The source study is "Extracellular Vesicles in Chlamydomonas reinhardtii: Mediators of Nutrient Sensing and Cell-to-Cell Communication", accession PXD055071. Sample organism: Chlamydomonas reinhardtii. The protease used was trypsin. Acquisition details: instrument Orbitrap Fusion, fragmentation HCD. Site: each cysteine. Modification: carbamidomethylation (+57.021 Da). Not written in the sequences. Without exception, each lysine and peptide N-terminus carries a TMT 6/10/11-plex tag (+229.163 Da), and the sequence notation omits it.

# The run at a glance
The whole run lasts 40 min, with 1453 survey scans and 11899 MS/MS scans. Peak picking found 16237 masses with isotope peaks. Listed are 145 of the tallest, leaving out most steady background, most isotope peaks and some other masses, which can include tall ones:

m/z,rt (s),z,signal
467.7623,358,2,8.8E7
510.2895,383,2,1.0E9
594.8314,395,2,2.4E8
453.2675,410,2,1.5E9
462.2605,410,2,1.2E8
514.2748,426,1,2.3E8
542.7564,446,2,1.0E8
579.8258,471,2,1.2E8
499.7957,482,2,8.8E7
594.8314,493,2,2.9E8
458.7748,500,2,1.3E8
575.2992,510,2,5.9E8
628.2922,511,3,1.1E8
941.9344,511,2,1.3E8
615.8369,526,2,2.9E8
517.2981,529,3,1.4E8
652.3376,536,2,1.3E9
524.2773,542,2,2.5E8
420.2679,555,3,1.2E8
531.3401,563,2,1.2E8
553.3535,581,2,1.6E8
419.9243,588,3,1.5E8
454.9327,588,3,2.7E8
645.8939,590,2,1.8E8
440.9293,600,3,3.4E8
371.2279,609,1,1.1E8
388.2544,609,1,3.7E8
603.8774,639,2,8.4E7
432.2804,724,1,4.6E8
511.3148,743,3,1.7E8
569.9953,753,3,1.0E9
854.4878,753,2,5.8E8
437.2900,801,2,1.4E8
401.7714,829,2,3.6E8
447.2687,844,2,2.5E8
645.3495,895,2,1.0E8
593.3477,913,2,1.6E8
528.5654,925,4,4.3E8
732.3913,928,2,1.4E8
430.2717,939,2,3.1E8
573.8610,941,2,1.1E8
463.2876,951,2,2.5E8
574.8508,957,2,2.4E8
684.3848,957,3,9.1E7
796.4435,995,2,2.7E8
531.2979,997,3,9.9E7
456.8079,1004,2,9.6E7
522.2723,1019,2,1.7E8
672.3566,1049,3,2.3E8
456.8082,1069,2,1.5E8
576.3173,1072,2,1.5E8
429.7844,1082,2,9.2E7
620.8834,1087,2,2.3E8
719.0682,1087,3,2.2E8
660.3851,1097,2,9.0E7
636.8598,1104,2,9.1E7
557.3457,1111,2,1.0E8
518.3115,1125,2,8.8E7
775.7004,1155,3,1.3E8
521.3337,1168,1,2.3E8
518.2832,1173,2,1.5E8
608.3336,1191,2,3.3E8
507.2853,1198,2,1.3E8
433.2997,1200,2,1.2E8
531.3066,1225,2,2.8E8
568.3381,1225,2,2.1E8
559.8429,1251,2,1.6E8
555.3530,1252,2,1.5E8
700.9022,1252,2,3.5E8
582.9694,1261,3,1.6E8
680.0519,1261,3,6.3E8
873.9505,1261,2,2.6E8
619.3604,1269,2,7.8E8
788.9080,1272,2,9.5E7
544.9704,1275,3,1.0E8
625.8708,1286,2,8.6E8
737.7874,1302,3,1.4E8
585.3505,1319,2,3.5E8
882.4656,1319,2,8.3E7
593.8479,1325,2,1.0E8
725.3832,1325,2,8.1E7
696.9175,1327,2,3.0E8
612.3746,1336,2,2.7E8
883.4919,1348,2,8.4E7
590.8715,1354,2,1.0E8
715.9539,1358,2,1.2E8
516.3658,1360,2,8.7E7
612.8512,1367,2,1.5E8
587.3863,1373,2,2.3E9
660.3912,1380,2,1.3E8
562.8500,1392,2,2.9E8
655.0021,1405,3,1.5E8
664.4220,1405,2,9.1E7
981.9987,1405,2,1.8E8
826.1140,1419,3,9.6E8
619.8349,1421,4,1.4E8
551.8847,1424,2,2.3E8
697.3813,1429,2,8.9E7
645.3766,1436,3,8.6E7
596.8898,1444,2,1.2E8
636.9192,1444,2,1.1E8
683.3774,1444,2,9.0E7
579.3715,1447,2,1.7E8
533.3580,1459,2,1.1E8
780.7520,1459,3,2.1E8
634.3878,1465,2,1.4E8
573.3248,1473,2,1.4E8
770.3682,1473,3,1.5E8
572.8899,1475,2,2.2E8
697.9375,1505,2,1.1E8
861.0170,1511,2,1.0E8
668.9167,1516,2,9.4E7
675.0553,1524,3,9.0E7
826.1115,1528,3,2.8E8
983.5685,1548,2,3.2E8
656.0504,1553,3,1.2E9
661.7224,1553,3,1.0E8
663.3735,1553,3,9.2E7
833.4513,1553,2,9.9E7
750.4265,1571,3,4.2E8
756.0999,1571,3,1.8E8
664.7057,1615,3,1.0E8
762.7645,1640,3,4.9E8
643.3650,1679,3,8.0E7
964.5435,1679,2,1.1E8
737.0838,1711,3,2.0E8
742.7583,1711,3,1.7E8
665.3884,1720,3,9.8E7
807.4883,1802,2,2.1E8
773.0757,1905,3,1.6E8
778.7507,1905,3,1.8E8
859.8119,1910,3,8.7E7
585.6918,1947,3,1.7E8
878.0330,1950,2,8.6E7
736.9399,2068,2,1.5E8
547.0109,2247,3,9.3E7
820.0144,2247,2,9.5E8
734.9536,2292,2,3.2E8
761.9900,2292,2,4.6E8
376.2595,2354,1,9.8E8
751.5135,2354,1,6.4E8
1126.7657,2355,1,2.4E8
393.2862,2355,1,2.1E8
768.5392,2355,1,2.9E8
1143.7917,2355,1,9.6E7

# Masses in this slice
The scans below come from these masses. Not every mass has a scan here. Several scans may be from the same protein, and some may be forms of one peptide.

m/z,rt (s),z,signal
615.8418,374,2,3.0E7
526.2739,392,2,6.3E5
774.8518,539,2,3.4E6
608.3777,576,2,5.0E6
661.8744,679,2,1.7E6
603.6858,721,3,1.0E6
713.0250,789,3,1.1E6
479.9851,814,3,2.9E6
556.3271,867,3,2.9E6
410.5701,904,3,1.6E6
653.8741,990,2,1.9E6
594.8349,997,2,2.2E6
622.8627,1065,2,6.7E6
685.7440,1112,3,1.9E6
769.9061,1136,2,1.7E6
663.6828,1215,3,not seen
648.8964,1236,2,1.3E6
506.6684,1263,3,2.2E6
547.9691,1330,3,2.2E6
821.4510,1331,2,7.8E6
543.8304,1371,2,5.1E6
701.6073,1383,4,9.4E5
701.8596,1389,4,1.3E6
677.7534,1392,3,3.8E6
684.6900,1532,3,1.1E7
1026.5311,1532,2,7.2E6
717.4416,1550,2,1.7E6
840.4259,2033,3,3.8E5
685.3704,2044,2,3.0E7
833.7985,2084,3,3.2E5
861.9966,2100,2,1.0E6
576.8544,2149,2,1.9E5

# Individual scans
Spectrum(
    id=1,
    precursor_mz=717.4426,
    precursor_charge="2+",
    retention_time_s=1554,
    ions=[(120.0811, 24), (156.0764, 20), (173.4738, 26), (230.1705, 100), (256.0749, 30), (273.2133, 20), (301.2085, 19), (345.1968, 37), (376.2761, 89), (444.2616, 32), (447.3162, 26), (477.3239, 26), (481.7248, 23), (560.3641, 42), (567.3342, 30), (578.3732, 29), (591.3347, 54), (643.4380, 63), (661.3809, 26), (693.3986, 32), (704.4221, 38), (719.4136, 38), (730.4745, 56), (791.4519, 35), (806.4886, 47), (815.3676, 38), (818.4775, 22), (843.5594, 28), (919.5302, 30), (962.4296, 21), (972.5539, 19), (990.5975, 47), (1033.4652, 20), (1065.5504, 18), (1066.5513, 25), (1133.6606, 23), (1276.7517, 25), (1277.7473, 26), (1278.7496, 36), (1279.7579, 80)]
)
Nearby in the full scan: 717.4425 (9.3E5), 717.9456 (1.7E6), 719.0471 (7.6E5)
Fragment assignments: {"y1 +K": 376.2761, "y2 +A": 447.3162, "y4 +PV": 643.4380, "y5 +S": 730.4745, "y6 +I": 843.5594, "b1 +D": 345.1968, "b2 +V": 444.2616, "b3 +F": 591.3347, "b4 +I": 704.4221, "b5 +S": 791.4519, "immonium F": 120.0811, "tag ion": 230.1705}
Suggested sequence: DVFISPVAK (prob. 0.99)

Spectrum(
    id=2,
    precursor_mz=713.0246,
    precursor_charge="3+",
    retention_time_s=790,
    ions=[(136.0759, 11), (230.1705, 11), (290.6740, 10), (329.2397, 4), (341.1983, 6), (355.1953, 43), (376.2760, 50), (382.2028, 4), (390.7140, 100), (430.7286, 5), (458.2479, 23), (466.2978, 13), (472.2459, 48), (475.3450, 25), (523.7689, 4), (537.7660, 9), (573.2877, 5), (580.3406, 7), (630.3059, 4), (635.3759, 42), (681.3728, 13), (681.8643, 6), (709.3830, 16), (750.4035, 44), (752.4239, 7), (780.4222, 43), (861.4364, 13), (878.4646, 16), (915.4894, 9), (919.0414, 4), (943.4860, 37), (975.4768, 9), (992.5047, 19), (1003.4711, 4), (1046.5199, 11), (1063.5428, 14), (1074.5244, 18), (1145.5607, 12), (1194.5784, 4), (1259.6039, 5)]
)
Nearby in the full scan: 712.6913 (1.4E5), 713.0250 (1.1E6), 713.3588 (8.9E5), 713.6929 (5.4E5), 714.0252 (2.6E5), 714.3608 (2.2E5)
Fragment assignments: {"y1 +K": 376.2760, "y2 +V": 475.3450, "y3 +C": 635.3759, "y4 +D": 750.4035, "y5 +Q": 878.4646, "y6 +N": 992.5047, "y7 +A": 1063.5428, "y8 +M": 1194.5784, "b1 +V": 329.2397, "b2 +H": 466.2978, "b3 +N": 580.3406, "b3^2": 290.6740, "b4 +E": 709.3830, "b4^2": 355.1953, "b5 +A": 780.4222, "b5^2": 390.7140, "b6 +Y": 943.4860, "b6^2": 472.2459, "b7 +M": 1074.5244, "b7^2": 537.7660, "b8 +A": 1145.5607, "b8^2": 573.2877, "b9 +N": 1259.6039, "b9^2": 630.3059, "y5-NH3": 861.4364, "y5-H2O^2": 430.7286, "y6-NH3": 975.4768, "y7-NH3": 1046.5199, "b5-NH3^2": 382.2028, "a5": 752.4239, "a6": 915.4894, "immonium Y": 136.0759, "tag ion": 230.1705}
Suggested sequence: VHNEAYMANQDCVK (prob. 0.99)

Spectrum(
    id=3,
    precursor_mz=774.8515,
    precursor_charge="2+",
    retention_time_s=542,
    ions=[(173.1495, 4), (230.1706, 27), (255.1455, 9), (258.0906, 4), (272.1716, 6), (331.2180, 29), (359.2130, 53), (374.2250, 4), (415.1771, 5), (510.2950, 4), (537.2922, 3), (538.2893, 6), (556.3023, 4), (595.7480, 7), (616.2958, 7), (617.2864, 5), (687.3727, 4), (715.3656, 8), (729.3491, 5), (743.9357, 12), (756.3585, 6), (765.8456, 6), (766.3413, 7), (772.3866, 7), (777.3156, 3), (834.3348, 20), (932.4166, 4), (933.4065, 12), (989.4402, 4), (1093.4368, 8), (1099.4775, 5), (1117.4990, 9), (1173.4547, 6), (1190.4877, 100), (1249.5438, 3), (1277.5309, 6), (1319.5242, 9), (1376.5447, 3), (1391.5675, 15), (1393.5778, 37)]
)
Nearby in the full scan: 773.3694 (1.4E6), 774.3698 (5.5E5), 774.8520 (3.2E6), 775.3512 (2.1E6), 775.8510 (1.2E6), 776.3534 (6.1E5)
Fragment assignments: {"y2 +PR": 272.1716, "y5 +GQC": 617.2864, "y6 +C": 777.3156, "y7 +G": 834.3348, "y8 +V": 933.4065, "y9 +C": 1093.4368, "y10 +P": 1190.4877, "y10^2": 595.7480, "b1 +E": 359.2130, "b3 +PC": 616.2958, "b4 +V": 715.3656, "b5 +G": 772.3866, "b6 +C": 932.4166, "b7 +G": 989.4402, "b8 +Q": 1117.4990, "b9 +C": 1277.5309, "y2-NH3": 255.1455, "y3-NH3": 415.1771, "y10-NH3": 1173.4547, "a1": 331.2180, "a4": 687.3727, "prec-H2O^2": 765.8456, "prec-NH3^2": 766.3413, "int. PC": 258.0906, "tag ion": 230.1706}
Suggested sequence: EPCVGCGQCPR (prob. 0.99)

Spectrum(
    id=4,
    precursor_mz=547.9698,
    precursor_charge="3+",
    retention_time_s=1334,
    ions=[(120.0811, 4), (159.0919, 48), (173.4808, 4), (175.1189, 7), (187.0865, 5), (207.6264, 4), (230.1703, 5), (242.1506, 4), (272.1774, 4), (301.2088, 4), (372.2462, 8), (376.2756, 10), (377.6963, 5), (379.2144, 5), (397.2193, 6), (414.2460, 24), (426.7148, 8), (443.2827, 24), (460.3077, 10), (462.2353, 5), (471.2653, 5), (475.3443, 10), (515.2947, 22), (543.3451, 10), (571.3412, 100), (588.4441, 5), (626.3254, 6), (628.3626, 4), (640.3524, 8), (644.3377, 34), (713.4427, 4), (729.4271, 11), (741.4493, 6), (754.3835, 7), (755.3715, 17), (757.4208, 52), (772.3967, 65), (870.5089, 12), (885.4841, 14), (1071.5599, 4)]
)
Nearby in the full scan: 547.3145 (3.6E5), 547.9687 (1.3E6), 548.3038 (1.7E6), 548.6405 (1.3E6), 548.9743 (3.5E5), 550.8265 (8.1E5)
Fragment assignments: {"y1 +R": 175.1189, "y4 +PAA": 414.2460, "y4^2": 207.6264, "y5 +T": 515.2947, "y6 +E": 644.3377, "y7 +Q": 772.3967, "y8 +L": 885.4841, "y9 +W": 1071.5599, "b1 +A": 301.2088, "b2 +A": 372.2462, "b3 +A": 443.2827, "b4 +Q": 571.3412, "b5 +W": 757.4208, "b6 +L": 870.5089, "y4-NH3": 397.2193, "y6-H2O": 626.3254, "y7-H2O": 754.3835, "y7-NH3": 755.3715, "y7-H2O^2": 377.6963, "a4": 543.3451, "a5": 729.4271, "int. LQ": 242.1506, "immonium W": 159.0919, "tag ion": 230.1703}
Suggested sequence: AAAQWLQETPAAR (prob. 0.99)

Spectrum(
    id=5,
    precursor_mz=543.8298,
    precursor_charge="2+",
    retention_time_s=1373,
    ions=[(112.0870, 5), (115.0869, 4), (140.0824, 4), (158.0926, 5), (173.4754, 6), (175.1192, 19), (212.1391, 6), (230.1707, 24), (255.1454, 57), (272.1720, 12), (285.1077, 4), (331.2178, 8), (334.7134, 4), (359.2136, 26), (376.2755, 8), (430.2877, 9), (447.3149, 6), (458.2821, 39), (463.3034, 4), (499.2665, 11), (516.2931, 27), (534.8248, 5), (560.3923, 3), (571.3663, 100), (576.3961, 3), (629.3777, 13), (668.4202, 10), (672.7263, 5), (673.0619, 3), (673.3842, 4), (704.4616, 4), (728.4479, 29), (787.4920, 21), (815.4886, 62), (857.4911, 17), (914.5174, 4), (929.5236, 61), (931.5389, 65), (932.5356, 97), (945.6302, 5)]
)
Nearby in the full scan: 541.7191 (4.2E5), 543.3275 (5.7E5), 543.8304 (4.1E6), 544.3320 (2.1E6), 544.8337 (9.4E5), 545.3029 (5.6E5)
Fragment assignments: {"y1 +R": 175.1192, "y2 +P": 272.1720, "y4 +PF": 516.2931, "y5 +I": 629.3777, "y6 +V": 728.4479, "b1 +E": 359.2136, "b2 +V": 458.2821, "b3 +I": 571.3663, "b4 +P": 668.4202, "b5 +F": 815.4886, "y1-NH3": 158.0926, "y2-NH3": 255.1454, "y4-NH3": 499.2665, "a1": 331.2178, "a2": 430.2877, "a5": 787.4920, "prec-H2O^2": 534.8248, "immonium R-NH3": 112.0870, "tag ion": 230.1707}
Suggested sequence: EVIPFPR (prob. 0.99)

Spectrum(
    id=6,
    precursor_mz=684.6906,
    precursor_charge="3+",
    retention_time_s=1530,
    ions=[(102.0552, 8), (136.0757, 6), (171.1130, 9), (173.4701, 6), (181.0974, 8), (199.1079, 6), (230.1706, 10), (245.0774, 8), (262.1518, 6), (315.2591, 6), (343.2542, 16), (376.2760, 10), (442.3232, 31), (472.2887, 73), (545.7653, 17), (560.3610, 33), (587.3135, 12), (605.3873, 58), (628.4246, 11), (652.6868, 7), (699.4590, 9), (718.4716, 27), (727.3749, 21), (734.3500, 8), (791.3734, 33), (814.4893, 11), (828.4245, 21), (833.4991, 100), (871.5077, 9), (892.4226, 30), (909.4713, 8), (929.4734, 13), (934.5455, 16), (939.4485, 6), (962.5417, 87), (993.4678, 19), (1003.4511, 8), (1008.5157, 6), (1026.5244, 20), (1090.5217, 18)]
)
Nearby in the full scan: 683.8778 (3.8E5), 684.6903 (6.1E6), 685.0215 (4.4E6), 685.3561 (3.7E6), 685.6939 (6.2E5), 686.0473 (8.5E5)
Fragment assignments: {"y2 +SR": 262.1518, "y4 +PI": 472.2887, "y5 +D": 587.3135, "y6 +M[Oxidation]": 734.3500, "y7 +G": 791.3734, "y8 +T": 892.4226, "y9 +T": 993.4678, "y10 +P": 1090.5217, "y10^2": 545.7653, "b1 +I": 343.2542, "b2 +V": 442.3232, "b3 +Y": 605.3873, "b4 +L": 718.4716, "b5 +D": 833.4991, "b6 +E": 962.5417, "y7-CH4SO": 727.3749, "y8-CH4SO": 828.4245, "y9-CH4SO": 929.4734, "y10-CH4SO": 1026.5244, "a1": 315.2591, "a6": 934.5455, "int. PT-CO": 171.1130, "int. PT-H2O": 181.0974, "int. PT": 199.1079, "int. DE": 245.0774, "immonium E": 102.0552, "immonium Y": 136.0757, "tag ion": 230.1706}
Suggested sequence: IVYLDEPTTGM[Oxidation]DPISR (prob. 0.99)

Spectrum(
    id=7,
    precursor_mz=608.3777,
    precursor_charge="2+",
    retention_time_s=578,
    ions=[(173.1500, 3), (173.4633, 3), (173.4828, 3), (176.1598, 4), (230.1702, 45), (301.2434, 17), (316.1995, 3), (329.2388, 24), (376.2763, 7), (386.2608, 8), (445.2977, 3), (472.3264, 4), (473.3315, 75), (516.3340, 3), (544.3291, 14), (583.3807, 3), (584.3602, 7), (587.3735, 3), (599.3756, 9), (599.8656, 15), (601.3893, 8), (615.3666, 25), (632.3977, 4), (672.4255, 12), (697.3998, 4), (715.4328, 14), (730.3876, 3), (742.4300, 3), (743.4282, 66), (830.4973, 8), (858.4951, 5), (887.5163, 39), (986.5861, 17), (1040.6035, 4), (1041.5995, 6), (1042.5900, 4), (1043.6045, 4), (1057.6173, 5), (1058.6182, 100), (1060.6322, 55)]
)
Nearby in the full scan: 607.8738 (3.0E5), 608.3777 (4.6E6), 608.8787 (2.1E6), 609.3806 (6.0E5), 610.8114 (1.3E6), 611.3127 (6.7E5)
Fragment assignments: {"y1 +K": 376.2763, "y2 +P": 473.3315, "y3 +Q": 601.3893, "y4 +A": 672.4255, "y6 +SA": 830.4973, "y7 +G": 887.5163, "b1 +V": 329.2388, "b2 +G": 386.2608, "b4 +SA": 544.3291, "b5 +A": 615.3666, "b6 +Q": 743.4282, "y3-H2O": 583.3807, "y3-NH3": 584.3602, "a1": 301.2434, "a3": 445.2977, "a4": 516.3340, "a5": 587.3735, "a6": 715.4328, "prec-H2O^2": 599.3756, "prec-NH3^2": 599.8656, "tag ion": 230.1702}
Suggested sequence: VGSAAQPK (prob. 0.99)

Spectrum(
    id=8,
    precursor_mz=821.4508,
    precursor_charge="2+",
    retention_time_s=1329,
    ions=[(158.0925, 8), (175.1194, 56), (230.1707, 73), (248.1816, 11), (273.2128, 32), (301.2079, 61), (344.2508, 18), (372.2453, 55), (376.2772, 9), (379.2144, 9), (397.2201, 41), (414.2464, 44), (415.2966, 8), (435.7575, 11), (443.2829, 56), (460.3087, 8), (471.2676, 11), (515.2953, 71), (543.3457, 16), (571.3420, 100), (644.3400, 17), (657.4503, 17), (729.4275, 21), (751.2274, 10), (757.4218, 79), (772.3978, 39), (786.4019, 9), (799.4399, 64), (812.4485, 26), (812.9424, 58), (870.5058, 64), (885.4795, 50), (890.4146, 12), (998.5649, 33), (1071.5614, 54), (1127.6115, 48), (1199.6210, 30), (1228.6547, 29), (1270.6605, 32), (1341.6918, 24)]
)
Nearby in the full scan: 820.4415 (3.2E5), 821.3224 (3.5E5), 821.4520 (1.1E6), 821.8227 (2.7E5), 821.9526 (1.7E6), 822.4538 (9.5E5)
The same neutral mass as scan 4, at another charge and at about the same time. The peaks in common include that scan's b6, y1, y4, y5, y6, y7, y8 and y9.
Fragment assignments: {"y1 +R": 175.1194, "y4 +PAA": 414.2464, "y5 +T": 515.2953, "y6 +E": 644.3400, "y7 +Q": 772.3978, "y8 +L": 885.4795, "y9 +W": 1071.5614, "y10 +Q": 1199.6210, "y11 +A": 1270.6605, "y12 +A": 1341.6918, "b1 +A": 301.2079, "b2 +A": 372.2453, "b3 +A": 443.2829, "b4 +Q": 571.3420, "b5 +W": 757.4218, "b6 +L": 870.5058, "b7 +Q": 998.5649, "b8 +E": 1127.6115, "b9 +T": 1228.6547, "y1-NH3": 158.0925, "y4-NH3": 397.2201, "a1": 273.2128, "a2": 344.2508, "a4": 543.3457, "a5": 729.4275, "prec-H2O^2": 812.4485, "prec-NH3^2": 812.9424, "tag ion": 230.1707}
Suggested sequence: AAAQWLQETPAAR (prob. 0.99)

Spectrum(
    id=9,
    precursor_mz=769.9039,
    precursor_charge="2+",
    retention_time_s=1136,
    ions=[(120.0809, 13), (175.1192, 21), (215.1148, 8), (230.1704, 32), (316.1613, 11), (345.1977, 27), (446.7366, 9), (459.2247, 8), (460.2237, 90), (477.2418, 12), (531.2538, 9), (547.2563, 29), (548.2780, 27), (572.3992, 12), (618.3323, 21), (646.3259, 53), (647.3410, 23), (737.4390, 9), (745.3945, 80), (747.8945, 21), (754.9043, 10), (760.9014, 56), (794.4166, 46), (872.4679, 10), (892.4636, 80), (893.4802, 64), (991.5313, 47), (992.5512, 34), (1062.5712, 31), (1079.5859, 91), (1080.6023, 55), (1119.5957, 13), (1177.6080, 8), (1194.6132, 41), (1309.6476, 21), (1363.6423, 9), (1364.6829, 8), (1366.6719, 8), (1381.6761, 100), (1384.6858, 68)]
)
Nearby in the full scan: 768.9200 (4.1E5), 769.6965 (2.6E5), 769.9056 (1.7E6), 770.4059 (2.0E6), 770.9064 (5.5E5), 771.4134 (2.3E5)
Fragment assignments: {"y1 +R": 175.1192, "y5": 477.2418, "y6 +A": 548.2780, "y8 +FV": 794.4166, "y9 +V": 893.4802, "y10 +V": 992.5512, "y11 +S": 1079.5859, "y12 +D": 1194.6132, "b1 +D": 345.1977, "b2 +D": 460.2237, "b3 +S": 547.2563, "b4 +V": 646.3259, "b5 +V": 745.3945, "b6 +F": 892.4636, "b7 +V": 991.5313, "b8 +A": 1062.5712, "b9 +G": 1119.5957, "b12 +STG": 1364.6829, "y2-NH3": 215.1148, "y3-NH3": 316.1613, "y6-NH3": 531.2538, "a4": 618.3323, "prec-H2O^2": 760.9014, "immonium F": 120.0809, "tag ion": 230.1704}
Suggested sequence: DDSVVFVAGSTGR (prob. 0.99)

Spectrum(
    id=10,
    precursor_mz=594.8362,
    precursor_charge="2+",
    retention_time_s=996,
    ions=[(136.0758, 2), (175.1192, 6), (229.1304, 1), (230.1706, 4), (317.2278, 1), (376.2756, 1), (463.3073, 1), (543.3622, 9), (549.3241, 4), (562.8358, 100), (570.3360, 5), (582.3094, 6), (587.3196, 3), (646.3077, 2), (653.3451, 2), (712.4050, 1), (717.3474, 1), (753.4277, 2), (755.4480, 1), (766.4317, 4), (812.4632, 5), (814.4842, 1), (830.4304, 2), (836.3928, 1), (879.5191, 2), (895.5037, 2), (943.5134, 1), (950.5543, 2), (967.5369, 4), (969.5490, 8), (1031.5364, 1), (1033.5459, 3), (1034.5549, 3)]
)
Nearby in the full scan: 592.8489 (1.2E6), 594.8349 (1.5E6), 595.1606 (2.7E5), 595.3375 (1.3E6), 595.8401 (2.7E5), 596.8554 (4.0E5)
Fragment assignments: {"y1 +R": 175.1192, "y5": 543.3622, "y7 +PD": 755.4480, "y8 +G": 812.4632, "b4": 646.3077, "b5 +A": 717.3474, "b6 +L": 830.4304, "b7 +L": 943.5134, "y2-NH3": 229.1304, "b4-CH4SO": 582.3094, "b5-CH4SO": 653.3451, "b6-CH4SO": 766.4317, "b7-CH4SO": 879.5191, "b8-CH4SO": 950.5543, "prec-CH4SO^2": 562.8358, "tag ion": 230.1706}
Suggested sequence: M[Oxidation]GPDALLAR (prob. 0.99)

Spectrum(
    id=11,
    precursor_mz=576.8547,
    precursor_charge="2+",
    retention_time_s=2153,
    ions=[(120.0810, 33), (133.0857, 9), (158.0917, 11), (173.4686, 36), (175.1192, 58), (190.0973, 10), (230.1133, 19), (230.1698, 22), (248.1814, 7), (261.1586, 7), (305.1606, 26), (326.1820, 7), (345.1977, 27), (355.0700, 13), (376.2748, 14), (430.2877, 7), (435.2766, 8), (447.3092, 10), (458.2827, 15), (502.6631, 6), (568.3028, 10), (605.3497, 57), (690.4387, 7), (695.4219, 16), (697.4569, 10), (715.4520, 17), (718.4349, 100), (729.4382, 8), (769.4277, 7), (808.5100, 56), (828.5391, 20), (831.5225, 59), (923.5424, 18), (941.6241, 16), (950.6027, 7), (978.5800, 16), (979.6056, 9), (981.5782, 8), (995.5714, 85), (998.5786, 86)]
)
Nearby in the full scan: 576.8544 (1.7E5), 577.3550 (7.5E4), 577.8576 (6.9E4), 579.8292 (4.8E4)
Fragment assignments: {"y1 +R": 175.1192, "y3 +IF": 435.2766, "y5 +FL": 695.4219, "y6 +I": 808.5100, "b1 +D": 345.1977, "b2 +I": 458.2827, "b3 +F": 605.3497, "b4 +L": 718.4349, "b5 +I": 831.5225, "b6 +F": 978.5800, "y1-NH3": 158.0917, "y2-NH3": 305.1606, "a2": 430.2877, "a4": 690.4387, "int. IF": 261.1586, "immonium F": 120.0810, "tag ion": 230.1698}
Suggested sequence: DIFLIFR (prob. 0.99)

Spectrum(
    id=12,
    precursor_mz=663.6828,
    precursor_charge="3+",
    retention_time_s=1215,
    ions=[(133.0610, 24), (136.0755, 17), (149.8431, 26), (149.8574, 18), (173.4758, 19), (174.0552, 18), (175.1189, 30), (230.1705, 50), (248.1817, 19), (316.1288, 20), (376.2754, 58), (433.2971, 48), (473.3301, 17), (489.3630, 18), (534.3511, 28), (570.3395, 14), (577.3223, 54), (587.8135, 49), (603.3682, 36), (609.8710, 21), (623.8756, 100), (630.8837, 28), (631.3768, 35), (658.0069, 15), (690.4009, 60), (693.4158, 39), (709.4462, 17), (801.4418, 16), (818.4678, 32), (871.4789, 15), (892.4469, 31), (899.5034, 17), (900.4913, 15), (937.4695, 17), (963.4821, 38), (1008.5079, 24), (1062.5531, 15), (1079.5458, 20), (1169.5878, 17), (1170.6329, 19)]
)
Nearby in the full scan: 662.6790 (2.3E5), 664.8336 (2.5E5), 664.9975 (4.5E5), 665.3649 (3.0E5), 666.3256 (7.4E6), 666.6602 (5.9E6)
Fragment assignments: none made
Suggested sequence: not identified

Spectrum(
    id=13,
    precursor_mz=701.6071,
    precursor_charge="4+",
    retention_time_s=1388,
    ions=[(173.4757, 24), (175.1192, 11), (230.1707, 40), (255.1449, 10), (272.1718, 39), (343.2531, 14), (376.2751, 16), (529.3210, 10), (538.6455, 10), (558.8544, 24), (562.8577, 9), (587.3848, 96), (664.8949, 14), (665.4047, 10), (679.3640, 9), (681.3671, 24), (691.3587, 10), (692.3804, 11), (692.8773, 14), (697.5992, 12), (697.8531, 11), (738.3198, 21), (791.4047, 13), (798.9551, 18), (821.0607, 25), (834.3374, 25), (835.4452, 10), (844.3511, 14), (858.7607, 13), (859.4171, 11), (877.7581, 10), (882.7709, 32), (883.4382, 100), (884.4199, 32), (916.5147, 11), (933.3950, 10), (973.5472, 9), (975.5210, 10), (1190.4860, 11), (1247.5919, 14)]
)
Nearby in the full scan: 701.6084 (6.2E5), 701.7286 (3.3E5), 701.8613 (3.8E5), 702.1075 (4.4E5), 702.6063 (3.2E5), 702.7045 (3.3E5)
Relative to scan 3, this peptide measures about 1254.71 Da heavier. Shared peaks include that scan's y2, y7, y8 and y10.
Fragment assignments: {"y1 +R": 175.1192, "y2 +P": 272.1718, "y7": 834.3374, "y8 +V": 933.3950, "y10 +PC": 1190.4860, "y12^2 +RE": 738.3198, "y14^2 +PD": 844.3511, "y18^3": 821.0607, "b1 +L": 343.2531, "b5^2": 558.8544, "b7^2 +PD": 664.8949, "b9^3 +RE": 538.6455, "b16^3": 791.4047, "y2-NH3": 255.1449, "b9-NH3^2": 798.9551, "tag ion": 230.1707}
Suggested sequence: LWMVKPDREPCVGCGQCPR (prob. 0.99)

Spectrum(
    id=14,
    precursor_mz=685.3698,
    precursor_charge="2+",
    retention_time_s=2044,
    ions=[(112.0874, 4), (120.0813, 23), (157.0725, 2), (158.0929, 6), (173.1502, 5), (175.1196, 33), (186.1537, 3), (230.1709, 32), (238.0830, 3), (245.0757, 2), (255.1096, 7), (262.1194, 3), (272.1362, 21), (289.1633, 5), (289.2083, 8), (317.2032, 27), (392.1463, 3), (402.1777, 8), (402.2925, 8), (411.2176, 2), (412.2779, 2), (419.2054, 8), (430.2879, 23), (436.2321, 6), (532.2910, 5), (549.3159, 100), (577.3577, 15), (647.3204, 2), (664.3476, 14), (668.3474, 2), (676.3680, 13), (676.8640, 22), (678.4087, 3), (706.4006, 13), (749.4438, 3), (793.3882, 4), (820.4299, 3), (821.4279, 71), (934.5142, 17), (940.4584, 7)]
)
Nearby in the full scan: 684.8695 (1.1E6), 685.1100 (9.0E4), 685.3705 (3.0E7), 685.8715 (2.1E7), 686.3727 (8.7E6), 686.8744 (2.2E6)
Fragment assignments: {"y1 +R": 175.1196, "y2 +N": 289.1633, "y3 +F": 436.2321, "y4 +L": 549.3159, "y5 +D": 664.3476, "y6 +E": 793.3882, "y7 +F": 940.4584, "b1 +S": 317.2032, "b2 +L": 430.2879, "b3 +F": 577.3577, "b4 +E": 706.4006, "b5 +D": 821.4279, "b6 +L": 934.5142, "y1-NH3": 158.0929, "y2-NH3": 272.1362, "y3-NH3": 419.2054, "y4-NH3": 532.2910, "y5-NH3": 647.3204, "b2-H2O": 412.2779, "a1": 289.2083, "a2": 402.2925, "a4": 678.4087, "prec-H2O^2": 676.3680, "prec-NH3^2": 676.8640, "int. ED": 245.0757, "int. FN": 262.1194, "int. FED": 392.1463, "immonium R-NH3": 112.0874, "immonium F": 120.0813, "tag ion": 230.1709}
Suggested sequence: SLFEDLFNR (prob. 0.99)

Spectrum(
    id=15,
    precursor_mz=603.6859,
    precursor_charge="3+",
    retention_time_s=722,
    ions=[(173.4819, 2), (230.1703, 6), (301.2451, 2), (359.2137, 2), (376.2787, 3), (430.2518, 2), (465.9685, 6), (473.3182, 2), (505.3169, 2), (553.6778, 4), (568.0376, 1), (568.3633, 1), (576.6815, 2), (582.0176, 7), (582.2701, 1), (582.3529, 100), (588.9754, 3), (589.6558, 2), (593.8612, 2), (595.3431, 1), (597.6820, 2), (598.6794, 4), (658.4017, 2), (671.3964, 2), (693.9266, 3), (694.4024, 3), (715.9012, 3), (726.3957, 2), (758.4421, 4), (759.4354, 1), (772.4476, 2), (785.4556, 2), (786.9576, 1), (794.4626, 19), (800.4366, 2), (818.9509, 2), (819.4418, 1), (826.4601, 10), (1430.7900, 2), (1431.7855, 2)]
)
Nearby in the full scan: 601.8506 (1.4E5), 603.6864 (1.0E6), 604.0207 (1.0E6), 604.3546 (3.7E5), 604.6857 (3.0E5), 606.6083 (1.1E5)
Fragment assignments: {"y1 +K": 376.2787, "y2 +E": 505.3169, "b1 +E": 359.2137, "b2 +A": 430.2518, "b4 +LQ": 671.3964, "b5 +E": 800.4366, "a5": 772.4476, "prec-CH4SO^3": 582.3529, "prec-H2O^3": 597.6820, "tag ion": 230.1703}
Suggested sequence: EALQEM[Oxidation]KEK (prob. 0.90)

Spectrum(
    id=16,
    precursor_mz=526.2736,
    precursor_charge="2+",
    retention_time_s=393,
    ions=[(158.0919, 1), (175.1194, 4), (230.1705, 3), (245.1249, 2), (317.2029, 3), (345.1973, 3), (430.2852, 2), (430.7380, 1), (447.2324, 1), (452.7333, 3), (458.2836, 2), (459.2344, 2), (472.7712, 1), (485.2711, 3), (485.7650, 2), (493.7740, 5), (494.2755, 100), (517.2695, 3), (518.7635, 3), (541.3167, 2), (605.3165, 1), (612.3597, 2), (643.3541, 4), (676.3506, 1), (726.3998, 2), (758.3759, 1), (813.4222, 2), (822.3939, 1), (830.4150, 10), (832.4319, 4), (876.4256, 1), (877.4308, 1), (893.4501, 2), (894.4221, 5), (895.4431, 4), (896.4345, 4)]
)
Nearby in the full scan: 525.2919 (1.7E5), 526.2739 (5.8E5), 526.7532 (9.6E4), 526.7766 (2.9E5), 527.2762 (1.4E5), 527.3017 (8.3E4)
Fragment assignments: {"y1 +R": 175.1194, "y4 +ANS": 447.2324, "b1 +D": 345.1973, "b2 +L": 458.2836, "b3 +M[Oxidation]": 605.3165, "b4 +A": 676.3506, "b6 +NS": 877.4308, "y1-NH3": 158.0919, "y2-NH3": 245.1249, "y6-CH4SO": 643.3541, "b3-CH4SO": 541.3167, "b4-CH4SO": 612.3597, "b5-CH4SO": 726.3998, "a1": 317.2029, "a2": 430.2852, "prec-CH4SO^2": 494.2755, "prec-H2O^2": 517.2695, "tag ion": 230.1705}
Suggested sequence: DLM[Oxidation]ANSR (prob. 0.90)

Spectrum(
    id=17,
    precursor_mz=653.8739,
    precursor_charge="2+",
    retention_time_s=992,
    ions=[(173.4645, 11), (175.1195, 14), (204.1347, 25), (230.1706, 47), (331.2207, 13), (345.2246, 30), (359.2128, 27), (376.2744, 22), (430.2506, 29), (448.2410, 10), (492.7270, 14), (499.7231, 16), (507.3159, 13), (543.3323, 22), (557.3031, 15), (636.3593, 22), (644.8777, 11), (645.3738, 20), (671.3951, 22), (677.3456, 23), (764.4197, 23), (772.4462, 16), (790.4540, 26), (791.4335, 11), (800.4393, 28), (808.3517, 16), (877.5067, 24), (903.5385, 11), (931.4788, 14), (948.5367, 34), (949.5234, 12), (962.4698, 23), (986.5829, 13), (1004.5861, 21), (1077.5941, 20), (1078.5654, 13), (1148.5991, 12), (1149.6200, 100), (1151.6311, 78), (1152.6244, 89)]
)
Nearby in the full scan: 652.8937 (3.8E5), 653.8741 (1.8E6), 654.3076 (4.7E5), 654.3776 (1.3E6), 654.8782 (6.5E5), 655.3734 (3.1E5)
Relative to scan 15, this peptide measures about 502.30 Da lighter. Shared peaks include that scan's b1, b2, b4, b5 and y1.
Fragment assignments: {"y1 +K": 376.2744, "y2 +M": 507.3159, "y3 +E": 636.3593, "y4 +Q": 764.4197, "y5 +L": 877.5067, "y6 +A": 948.5367, "b1 +E": 359.2128, "b2 +A": 430.2506, "b3 +L": 543.3323, "b4 +Q": 671.3951, "b5 +E": 800.4393, "b6 +M": 931.4788, "a1": 331.2207, "a5": 772.4462, "prec-H2O^2": 644.8777, "prec-NH3^2": 645.3738, "tag ion": 230.1706}
Suggested sequence: EALQEMK (prob. 0.99)

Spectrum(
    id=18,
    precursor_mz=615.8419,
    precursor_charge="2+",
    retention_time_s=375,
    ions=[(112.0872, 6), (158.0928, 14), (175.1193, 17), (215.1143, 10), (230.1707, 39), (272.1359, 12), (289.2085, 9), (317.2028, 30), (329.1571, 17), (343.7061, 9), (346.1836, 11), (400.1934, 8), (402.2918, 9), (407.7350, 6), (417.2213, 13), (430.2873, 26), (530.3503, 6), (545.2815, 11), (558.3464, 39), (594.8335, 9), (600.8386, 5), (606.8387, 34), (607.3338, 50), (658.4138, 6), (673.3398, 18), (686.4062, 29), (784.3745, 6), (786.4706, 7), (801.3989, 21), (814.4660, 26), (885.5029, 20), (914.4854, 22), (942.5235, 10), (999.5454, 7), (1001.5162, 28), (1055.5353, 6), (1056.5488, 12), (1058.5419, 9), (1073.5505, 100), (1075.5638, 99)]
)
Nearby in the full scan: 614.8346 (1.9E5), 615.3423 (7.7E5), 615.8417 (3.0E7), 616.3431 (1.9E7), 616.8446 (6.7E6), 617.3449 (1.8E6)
Fragment assignments: {"y1 +R": 175.1193, "y4 +GGG": 346.1836, "y5 +A": 417.2213, "y6 +Q": 545.2815, "y7 +Q": 673.3398, "y8 +Q": 801.3989, "y9 +L": 914.4854, "b1 +S": 317.2028, "b2 +L": 430.2873, "b3 +Q": 558.3464, "b4 +Q": 686.4062, "b5 +Q": 814.4660, "b6 +A": 885.5029, "b7 +G": 942.5235, "b8 +G": 999.5454, "y1-NH3": 158.0928, "y2-NH3": 215.1143, "y3-NH3": 272.1359, "y4-NH3": 329.1571, "y5-NH3": 400.1934, "y8-NH3": 784.3745, "a1": 289.2085, "a2": 402.2918, "a3": 530.3503, "a4": 658.4138, "a5": 786.4706, "prec-H2O^2": 606.8387, "prec-NH3^2": 607.3338, "immonium R-NH3": 112.0872, "tag ion": 230.1707}
Suggested sequence: SLQQQAGGGR (prob. 0.99)

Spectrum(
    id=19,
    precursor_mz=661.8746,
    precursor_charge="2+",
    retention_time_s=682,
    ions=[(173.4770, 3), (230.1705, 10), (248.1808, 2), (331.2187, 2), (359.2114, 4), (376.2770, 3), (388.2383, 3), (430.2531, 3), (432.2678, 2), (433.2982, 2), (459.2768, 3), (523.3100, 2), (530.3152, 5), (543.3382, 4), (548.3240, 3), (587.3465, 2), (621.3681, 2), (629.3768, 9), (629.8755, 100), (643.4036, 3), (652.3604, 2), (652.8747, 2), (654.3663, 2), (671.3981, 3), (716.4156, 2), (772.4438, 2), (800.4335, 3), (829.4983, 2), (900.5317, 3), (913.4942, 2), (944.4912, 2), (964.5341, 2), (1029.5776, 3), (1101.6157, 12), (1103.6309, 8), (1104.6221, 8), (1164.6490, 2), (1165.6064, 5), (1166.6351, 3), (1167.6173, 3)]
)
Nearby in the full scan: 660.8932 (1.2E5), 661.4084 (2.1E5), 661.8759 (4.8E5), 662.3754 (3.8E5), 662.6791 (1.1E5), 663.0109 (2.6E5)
Against scan 17, the neutral mass is about 16.00 Da heavier. The peaks in common include scan 17's b1, b2, b3, b4, b5 and y1. Moved by the same mass: scan 17's y2 to 523.3100, y3 to 652.3604, y6 to 964.5341.
Fragment assignments: {"y1 +K": 376.2770, "y2 +M[Oxidation]": 523.3100, "y3 +E": 652.3604, "y6 +ALQ": 964.5341, "b1 +E": 359.2114, "b2 +A": 430.2531, "b3 +L": 543.3382, "b4 +Q": 671.3981, "b5 +E": 800.4335, "y4-CH4SO": 716.4156, "y5-CH4SO": 829.4983, "b4-NH3": 654.3663, "a1": 331.2187, "a4": 643.4036, "a5": 772.4438, "prec-CH4SO^2": 629.8755, "prec-H2O^2": 652.8747, "tag ion": 230.1705}
Suggested sequence: EALQEM[Oxidation]K (prob. 0.90)

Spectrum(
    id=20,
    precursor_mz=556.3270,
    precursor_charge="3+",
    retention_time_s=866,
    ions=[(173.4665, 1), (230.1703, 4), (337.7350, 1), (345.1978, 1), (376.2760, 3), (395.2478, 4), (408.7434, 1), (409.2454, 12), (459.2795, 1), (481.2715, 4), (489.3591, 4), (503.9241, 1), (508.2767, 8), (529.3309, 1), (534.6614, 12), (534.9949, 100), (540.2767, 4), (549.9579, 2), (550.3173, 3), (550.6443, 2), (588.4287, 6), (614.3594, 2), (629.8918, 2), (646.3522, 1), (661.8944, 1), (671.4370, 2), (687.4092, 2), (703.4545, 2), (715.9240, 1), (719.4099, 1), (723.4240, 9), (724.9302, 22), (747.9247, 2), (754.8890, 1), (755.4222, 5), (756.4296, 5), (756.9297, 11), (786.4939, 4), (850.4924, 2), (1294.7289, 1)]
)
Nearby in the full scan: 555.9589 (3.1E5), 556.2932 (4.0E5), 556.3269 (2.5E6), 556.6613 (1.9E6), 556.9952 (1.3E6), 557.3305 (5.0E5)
Fragment assignments: {"y1 +K": 376.2760, "y2 +L": 489.3591, "y3 +V": 588.4287, "y4 +D": 703.4545, "y5 +M[Oxidation]": 850.4924, "y7^2 +KD": 661.8944, "b1 +D": 345.1978, "b3^2 +KD": 409.2454, "b5^2 +M[Oxidation]D": 540.2767, "b7^2 +VL": 646.3522, "y5-CH4SO": 786.4939, "y7-CH4SO^2": 629.8918, "prec-CH4SO^3": 534.9949, "tag ion": 230.1703}
Suggested sequence: DKDM[Oxidation]DVLK (prob. 0.99)

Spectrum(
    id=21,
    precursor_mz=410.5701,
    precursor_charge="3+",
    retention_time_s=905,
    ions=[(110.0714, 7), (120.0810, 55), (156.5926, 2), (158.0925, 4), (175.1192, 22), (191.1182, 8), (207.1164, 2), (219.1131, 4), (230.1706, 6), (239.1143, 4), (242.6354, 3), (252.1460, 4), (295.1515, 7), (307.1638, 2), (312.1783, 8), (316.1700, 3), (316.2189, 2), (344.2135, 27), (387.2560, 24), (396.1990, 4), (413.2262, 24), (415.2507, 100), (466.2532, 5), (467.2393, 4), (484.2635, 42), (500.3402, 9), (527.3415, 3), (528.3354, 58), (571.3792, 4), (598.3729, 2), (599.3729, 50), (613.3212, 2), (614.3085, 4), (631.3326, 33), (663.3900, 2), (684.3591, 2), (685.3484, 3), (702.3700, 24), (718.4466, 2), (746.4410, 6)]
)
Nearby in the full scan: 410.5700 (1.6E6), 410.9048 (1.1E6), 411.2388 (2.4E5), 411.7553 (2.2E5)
Fragment assignments: {"y1 +R": 175.1192, "y2 +H": 312.1783, "y2^2": 156.5926, "y3 +T": 413.2262, "y3^2": 207.1164, "y4 +A": 484.2635, "y4^2": 242.6354, "y5 +F": 631.3326, "y5^2": 316.1700, "y6 +A": 702.3700, "b1 +N": 344.2135, "b2 +A": 415.2507, "b3 +L": 528.3354, "b4 +A": 599.3729, "b5 +F": 746.4410, "y1-NH3": 158.0925, "y2-NH3": 295.1515, "y3-NH3": 396.1990, "y4-H2O": 466.2532, "y4-NH3": 467.2393, "y5-H2O": 613.3212, "y5-NH3": 614.3085, "y5-H2O^2": 307.1638, "y6-H2O": 684.3591, "y6-NH3": 685.3484, "a1": 316.2189, "a2": 387.2560, "a3": 500.3402, "a4": 571.3792, "a5": 718.4466, "int. AF-CO": 191.1182, "int. AF": 219.1131, "int. TH": 239.1143, "immonium H": 110.0714, "immonium F": 120.0810, "tag ion": 230.1706}
Suggested sequence: NALAFATHR (prob. 0.99)

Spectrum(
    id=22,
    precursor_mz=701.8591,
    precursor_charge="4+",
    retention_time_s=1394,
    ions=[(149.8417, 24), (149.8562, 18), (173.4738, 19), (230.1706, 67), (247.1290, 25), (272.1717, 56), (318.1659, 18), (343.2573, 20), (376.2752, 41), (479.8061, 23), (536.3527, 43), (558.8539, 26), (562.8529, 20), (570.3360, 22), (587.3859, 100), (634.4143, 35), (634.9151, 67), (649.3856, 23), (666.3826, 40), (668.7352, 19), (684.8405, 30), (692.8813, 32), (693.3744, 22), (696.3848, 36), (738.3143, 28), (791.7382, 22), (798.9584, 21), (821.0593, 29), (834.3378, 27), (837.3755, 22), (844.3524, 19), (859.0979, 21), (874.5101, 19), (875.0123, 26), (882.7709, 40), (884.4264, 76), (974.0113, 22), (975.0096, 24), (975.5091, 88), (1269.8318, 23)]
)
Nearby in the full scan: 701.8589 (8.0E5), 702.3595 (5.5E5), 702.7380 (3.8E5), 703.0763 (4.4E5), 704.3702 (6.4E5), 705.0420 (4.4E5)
Fragment assignments: {"y2 +PR": 272.1717, "y7": 834.3378, "y12^2": 738.3143, "y14^2 +PD": 844.3524, "y18^3": 821.0593, "b1 +L": 343.2573, "b5^2": 558.8539, "b9-NH3^2": 798.9584, "tag ion": 230.1706}
Suggested sequence: LWMVKPDREPCVGCGQCPR selected as M+1 (prob. 0.45)

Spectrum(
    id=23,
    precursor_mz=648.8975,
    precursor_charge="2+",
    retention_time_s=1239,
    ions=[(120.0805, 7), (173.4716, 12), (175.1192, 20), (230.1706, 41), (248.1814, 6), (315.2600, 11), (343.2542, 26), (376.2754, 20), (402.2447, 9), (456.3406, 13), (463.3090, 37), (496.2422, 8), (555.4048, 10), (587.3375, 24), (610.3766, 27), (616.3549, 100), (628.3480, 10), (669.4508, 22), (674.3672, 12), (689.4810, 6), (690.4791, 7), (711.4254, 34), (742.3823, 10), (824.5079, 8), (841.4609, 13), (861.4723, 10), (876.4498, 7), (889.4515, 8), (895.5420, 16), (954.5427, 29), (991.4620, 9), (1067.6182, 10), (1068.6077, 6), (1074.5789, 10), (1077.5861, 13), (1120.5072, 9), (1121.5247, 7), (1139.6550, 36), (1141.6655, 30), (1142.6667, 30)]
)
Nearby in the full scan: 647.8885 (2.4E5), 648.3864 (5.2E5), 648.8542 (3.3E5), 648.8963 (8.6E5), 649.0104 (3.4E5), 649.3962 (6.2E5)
Fragment assignments: {"y1 +R": 175.1192, "y3 +VQ": 402.2447, "y5 +PE": 628.3480, "y6 +N": 742.3823, "y7 +V": 841.4609, "y8 +L": 954.5427, "b1 +L": 343.2542, "b2 +L": 456.3406, "b3 +V": 555.4048, "b4 +N": 669.4508, "b6 +PE": 895.5420, "a1": 315.2600, "tag ion": 230.1706}
Suggested sequence: LLVNPEVQR (prob. 0.99)

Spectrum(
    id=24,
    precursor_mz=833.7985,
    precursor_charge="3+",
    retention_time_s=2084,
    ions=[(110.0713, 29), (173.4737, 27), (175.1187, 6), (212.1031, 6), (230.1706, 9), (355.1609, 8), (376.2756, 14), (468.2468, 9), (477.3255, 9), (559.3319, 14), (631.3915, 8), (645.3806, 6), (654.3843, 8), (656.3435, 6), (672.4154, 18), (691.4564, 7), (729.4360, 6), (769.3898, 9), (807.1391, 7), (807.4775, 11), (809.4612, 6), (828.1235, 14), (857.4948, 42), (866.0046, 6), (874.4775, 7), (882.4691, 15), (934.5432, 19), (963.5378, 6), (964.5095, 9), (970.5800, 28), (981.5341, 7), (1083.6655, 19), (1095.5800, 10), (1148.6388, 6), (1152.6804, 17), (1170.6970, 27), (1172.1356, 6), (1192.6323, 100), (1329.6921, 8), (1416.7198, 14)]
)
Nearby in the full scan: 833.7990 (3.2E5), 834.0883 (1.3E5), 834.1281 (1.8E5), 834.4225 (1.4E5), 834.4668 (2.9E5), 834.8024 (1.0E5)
Fragment assignments: {"y1 +R": 175.1187, "y6": 769.3898, "y7 +I": 882.4691, "y8 +V": 981.5341, "y9 +N": 1095.5800, "y10 +P": 1192.6323, "y11 +H": 1329.6921, "y12 +S": 1416.7198, "b3 +ESL": 559.3319, "b4 +L": 672.4154, "b5 +G": 729.4360, "b6 +Q": 857.4948, "b7 +L": 970.5800, "b8 +L": 1083.6655, "b9 +S": 1170.6970, "b10^2 +H": 654.3843, "b13^2 +PNV": 809.4612, "b14^2 +I": 866.0046, "y8-H2O": 963.5378, "y8-NH3": 964.5095, "y11-H2O^2": 656.3435, "b9-H2O": 1152.6804, "b10-H2O^2": 645.3806, "prec-NH3^3": 828.1235, "int. PN": 212.1031, "immonium H": 110.0713, "tag ion": 230.1706}
Suggested sequence: ESLLGQLLSHPNVIQTYTTR (prob. 0.99)

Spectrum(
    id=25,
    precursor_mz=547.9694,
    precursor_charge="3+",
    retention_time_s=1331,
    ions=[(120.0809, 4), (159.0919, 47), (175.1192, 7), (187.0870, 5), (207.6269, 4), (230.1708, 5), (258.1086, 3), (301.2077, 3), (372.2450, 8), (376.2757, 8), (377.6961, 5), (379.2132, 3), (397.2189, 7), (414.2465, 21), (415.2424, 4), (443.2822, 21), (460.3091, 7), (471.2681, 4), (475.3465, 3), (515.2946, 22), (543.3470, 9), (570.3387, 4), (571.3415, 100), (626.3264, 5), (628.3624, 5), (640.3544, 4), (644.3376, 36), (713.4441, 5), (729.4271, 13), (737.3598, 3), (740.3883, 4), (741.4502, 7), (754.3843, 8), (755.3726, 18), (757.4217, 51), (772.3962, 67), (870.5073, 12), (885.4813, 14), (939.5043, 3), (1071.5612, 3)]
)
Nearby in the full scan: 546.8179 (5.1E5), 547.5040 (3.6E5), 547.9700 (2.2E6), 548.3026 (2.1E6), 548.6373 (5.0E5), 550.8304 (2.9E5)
Same neutral mass as scan 8, at another charge and at about the same time. Recurring here: scan 8's b6, y1, y4, y5, y6, y7, y8 and y9.
Fragment assignments: {"y1 +R": 175.1192, "y4 +PAA": 414.2465, "y4^2": 207.6269, "y5 +T": 515.2946, "y6 +E": 644.3376, "y7 +Q": 772.3962, "y8 +L": 885.4813, "y9 +W": 1071.5612, "b1 +A": 301.2077, "b2 +A": 372.2450, "b3 +A": 443.2822, "b4 +Q": 571.3415, "b5 +W": 757.4217, "b6 +L": 870.5073, "y4-NH3": 397.2189, "y6-H2O": 626.3264, "y7-H2O": 754.3843, "y7-NH3": 755.3726, "y7-H2O^2": 377.6961, "b5-NH3": 740.3883, "a4": 543.3470, "a5": 729.4271, "int. QE": 258.1086, "immonium W": 159.0919, "tag ion": 230.1708}
Suggested sequence: AAAQWLQETPAAR (prob. 0.99)

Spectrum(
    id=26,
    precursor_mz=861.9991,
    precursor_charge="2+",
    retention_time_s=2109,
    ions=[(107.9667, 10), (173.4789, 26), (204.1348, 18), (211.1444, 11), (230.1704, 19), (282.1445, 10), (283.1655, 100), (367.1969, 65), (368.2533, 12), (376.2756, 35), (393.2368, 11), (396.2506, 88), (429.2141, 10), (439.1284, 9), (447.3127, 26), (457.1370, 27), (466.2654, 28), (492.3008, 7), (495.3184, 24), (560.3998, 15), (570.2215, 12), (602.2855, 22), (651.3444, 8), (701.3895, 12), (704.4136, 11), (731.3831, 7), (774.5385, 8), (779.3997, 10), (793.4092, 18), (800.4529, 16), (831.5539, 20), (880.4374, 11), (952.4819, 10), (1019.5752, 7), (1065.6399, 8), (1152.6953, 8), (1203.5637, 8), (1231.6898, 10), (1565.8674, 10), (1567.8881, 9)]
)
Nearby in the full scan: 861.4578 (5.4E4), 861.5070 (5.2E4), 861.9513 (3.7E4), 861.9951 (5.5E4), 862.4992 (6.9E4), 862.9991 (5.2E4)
Fragment assignments: {"y1 +K": 376.2756, "y2 +A": 447.3127, "y4 +QE": 704.4136, "y8": 1231.6898, "b1 +Y": 393.2368, "b2 +V": 492.3008, "b4 +WD": 793.4092, "b6 +II": 1019.5752, "tag ion": 230.1704}
Suggested sequence: YVWDIIQEAK (prob. 0.99)

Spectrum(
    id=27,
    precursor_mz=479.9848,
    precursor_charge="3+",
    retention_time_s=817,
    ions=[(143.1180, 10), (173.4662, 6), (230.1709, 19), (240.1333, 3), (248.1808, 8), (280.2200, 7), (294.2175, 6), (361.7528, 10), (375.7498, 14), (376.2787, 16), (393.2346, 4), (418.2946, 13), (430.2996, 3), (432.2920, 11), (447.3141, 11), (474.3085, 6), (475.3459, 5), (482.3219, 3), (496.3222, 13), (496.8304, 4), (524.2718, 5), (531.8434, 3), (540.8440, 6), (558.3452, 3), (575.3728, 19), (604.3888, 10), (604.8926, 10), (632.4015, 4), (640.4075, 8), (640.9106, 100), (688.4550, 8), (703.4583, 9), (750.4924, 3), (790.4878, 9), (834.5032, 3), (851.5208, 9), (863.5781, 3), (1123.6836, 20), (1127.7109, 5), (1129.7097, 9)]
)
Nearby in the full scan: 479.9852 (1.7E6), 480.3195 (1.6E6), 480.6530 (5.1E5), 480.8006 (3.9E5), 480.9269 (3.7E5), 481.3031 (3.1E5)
Fragment assignments: {"y1 +K": 376.2787, "y2 +A": 447.3141, "y4 +AG": 575.3728, "y5 +L": 688.4550, "y6 +Y": 851.5208, "b1^2 +K": 294.2175, "b2 +Y": 750.4924, "b2^2": 375.7498, "b3 +L": 863.5781, "b3^2": 432.2920, "b5^2 +AG": 496.3222, "b6^2 +A": 531.8434, "y4-NH3": 558.3452, "prec-NH3^3": 474.3085, "tag ion": 230.1709}
Suggested sequence: KYLAGAK (prob. 0.98)

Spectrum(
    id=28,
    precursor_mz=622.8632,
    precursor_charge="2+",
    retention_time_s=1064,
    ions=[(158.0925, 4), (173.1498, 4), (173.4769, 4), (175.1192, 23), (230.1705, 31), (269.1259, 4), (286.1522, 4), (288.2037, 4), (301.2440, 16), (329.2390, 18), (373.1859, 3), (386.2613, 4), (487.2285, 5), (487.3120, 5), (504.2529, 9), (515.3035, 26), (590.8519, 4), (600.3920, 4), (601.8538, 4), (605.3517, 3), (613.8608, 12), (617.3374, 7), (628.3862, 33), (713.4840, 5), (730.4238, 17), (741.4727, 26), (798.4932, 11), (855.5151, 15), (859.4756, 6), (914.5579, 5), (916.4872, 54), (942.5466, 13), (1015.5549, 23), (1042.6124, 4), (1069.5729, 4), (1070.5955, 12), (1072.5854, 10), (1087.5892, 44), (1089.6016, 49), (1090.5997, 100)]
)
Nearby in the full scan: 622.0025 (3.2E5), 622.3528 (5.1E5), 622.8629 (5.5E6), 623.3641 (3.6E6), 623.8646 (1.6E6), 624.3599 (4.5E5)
Fragment assignments: {"y1 +R": 175.1192, "y5": 504.2529, "y6 +I": 617.3374, "y7 +L": 730.4238, "y9 +GE": 916.4872, "b1 +V": 329.2390, "b2 +G": 386.2613, "b3 +E": 515.3035, "b4 +L": 628.3862, "b5 +I": 741.4727, "b6 +G": 798.4932, "b7 +G": 855.5151, "b8 +S": 942.5466, "y1-NH3": 158.0925, "y2-NH3": 286.1522, "y3-NH3": 373.1859, "y5-NH3": 487.2285, "a1": 301.2440, "a3": 487.3120, "a4": 600.3920, "a8": 914.5579, "prec-H2O^2": 613.8608, "tag ion": 230.1705}
Suggested sequence: VGELIGGSQR (prob. 0.99)

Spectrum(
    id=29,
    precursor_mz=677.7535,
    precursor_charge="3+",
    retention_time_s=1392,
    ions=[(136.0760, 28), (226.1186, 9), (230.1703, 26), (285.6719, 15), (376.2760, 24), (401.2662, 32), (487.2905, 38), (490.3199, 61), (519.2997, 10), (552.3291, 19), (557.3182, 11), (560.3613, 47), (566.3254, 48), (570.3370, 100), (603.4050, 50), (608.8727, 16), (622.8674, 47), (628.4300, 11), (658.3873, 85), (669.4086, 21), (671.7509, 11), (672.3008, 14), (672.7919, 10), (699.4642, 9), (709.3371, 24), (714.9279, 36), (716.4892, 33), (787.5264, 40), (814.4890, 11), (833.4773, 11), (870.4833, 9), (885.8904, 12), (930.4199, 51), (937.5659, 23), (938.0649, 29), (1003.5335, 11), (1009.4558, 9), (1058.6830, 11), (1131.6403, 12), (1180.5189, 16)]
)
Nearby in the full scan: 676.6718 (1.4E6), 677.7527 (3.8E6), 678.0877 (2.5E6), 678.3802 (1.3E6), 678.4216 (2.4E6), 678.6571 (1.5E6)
Fragment assignments: {"y1 +K": 376.2760, "y2 +N": 490.3199, "y3 +I": 603.4050, "y4 +L": 716.4892, "y5 +A": 787.5264, "y8 +GTI": 1058.6830, "b3^2 +KVD": 401.2662, "b5^2 +GD": 487.2905, "b7 +GT": 1131.6403, "b7^2": 566.3254, "b8^2 +I": 622.8674, "b9^2 +A": 658.3873, "b10^2 +L": 714.9279, "y4-NH3": 699.4642, "b7-H2O^2": 557.3182, "prec-H2O^3": 671.7509, "tag ion": 230.1703}
Suggested sequence: KVDGDGTIALINK (prob. 0.99)

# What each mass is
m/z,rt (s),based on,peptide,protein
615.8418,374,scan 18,SLQQQAGGGR,ABC transporter domain-containing protein (A0A2K3CXF5)
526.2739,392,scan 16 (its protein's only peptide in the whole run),DLM[Oxidation]ANSR,Prostaglandin E synthase 2 (A0A2K3DIW8) (rests on one peptide)
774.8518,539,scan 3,EPCVGCGQCPR,4Fe-4S ferredoxin-type domain-containing protein (A0A2K3DZ46)
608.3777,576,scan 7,VGSAAQPK,atpA
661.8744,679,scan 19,EALQEM[Oxidation]K,Calcium-transporting ATPase (A0A2K3DDM4)
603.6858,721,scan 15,EALQEM[Oxidation]KEK,Calcium-transporting ATPase (A0A2K3DDM4)
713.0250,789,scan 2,VHNEAYMANQDCVK,Calcium-transporting ATPase (A0A2K3DDM4)
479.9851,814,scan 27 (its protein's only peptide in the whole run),KYLAGAK,Uncharacterized protein (A8JBE2) (rests on one peptide)
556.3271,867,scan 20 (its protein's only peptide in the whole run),DKDM[Oxidation]DVLK,Uncharacterized protein (A8J513) (rests on one peptide)
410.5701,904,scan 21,NALAFATHR,asparagine--tRNA ligase (A0A2K3DYJ4)
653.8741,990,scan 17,EALQEMK,Calcium-transporting ATPase (A0A2K3DDM4)
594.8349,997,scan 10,M[Oxidation]GPDALLAR,Uncharacterized protein (A8J4D6)
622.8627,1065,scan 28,VGELIGGSQR,asparagine--tRNA ligase (A0A2K3DYJ4)
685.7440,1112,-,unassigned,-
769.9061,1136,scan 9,DDSVVFVAGSTGR,NAD(P)-binding domain-containing protein (A0A2K3DN68)
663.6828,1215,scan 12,unassigned,-
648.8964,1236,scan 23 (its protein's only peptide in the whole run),LLVNPEVQR,Peptidase M43 pregnancy-associated plasma-A domain-containing protein (A0A2K3D4N9) (rests on one peptide)
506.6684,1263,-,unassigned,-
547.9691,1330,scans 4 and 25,AAAQWLQETPAAR,Uncharacterized protein (A8J4D6)
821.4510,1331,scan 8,AAAQWLQETPAAR,Uncharacterized protein (A8J4D6)
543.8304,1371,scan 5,EVIPFPR,asparagine--tRNA ligase (A0A2K3DYJ4)
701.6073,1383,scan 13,LWMVKPDREPCVGCGQCPR,4Fe-4S ferredoxin-type domain-containing protein (A0A2K3DZ46)
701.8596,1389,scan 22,LWMVKPDREPCVGCGQCPR selected as M+1 (only a guess),"4Fe-4S ferredoxin-type domain-containing protein (A0A2K3DZ46), if the peptide is right"
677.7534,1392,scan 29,KVDGDGTIALINK,NAD(P)-binding domain-containing protein (A0A2K3DN68)
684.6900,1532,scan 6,IVYLDEPTTGM[Oxidation]DPISR,ABC transporter domain-containing protein (A0A2K3CXF5)
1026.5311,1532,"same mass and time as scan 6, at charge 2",IVYLDEPTTGM[Oxidation]DPISR,ABC transporter domain-containing protein (A0A2K3CXF5)
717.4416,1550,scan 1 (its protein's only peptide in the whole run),DVFISPVAK,"Porphobilinogen deaminase, chloroplastic (A8JFB1) (rests on one peptide)"
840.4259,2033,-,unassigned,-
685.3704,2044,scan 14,SLFEDLFNR,Uncharacterized protein (A8J4D6)
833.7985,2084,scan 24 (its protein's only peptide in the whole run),ESLLGQLLSHPNVIQTYTTR,Protein kinase domain-containing protein (A0A2K3CZC6) (rests on one peptide)
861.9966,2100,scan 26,YVWDIIQEAK,ABC transporter domain-containing protein (A0A2K3CXF5)
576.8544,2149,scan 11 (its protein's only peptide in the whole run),DIFLIFR,Fungal lipase-type domain-containing protein (A0A2K3DL43) (rests on one peptide)

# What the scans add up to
- Scans 2, 15, 17 and 19: 3 peptides of Calcium-transporting ATPase (CHLRE_09g388850v5, A0A2K3DDM4). These scans cover residues 673-681 and 880-893 of its 1168 residues.
- Scans 3 and 13: 2 peptides of 4Fe-4S ferredoxin-type domain-containing protein (CHLRE_03g204450v5, A0A2K3DZ46). These scans cover residues 597-615 of its 877 residues. Scan 22 may belong here too.
- Scans 4, 8, 10, 14 and 25: 3 peptides of Uncharacterized protein (CHLRE_08g362550v5, A8J4D6). These scans cover residues 185-197, 240-248 and 256-264 of its 342 residues.
- Scans 5, 21 and 28: 3 peptides of asparagine--tRNA ligase (CHLRE_03g193800v5, A0A2K3DYJ4). These scans cover residues 98-106, 421-430 and 487-493 of its 500 residues.
- Scans 6, 18 and 26: 3 peptides of ABC transporter domain-containing protein (CHLRE_14g613950v5, A0A2K3CXF5). These scans cover residues 515-524, 671-686 and 688-697 of its 1022 residues.
- Scans 9 and 29: 2 peptides of NAD(P)-binding domain-containing protein (CHLRE_06g269050v5, A0A2K3DN68). These scans cover residues 93-105 and 194-206 of its 898 residues.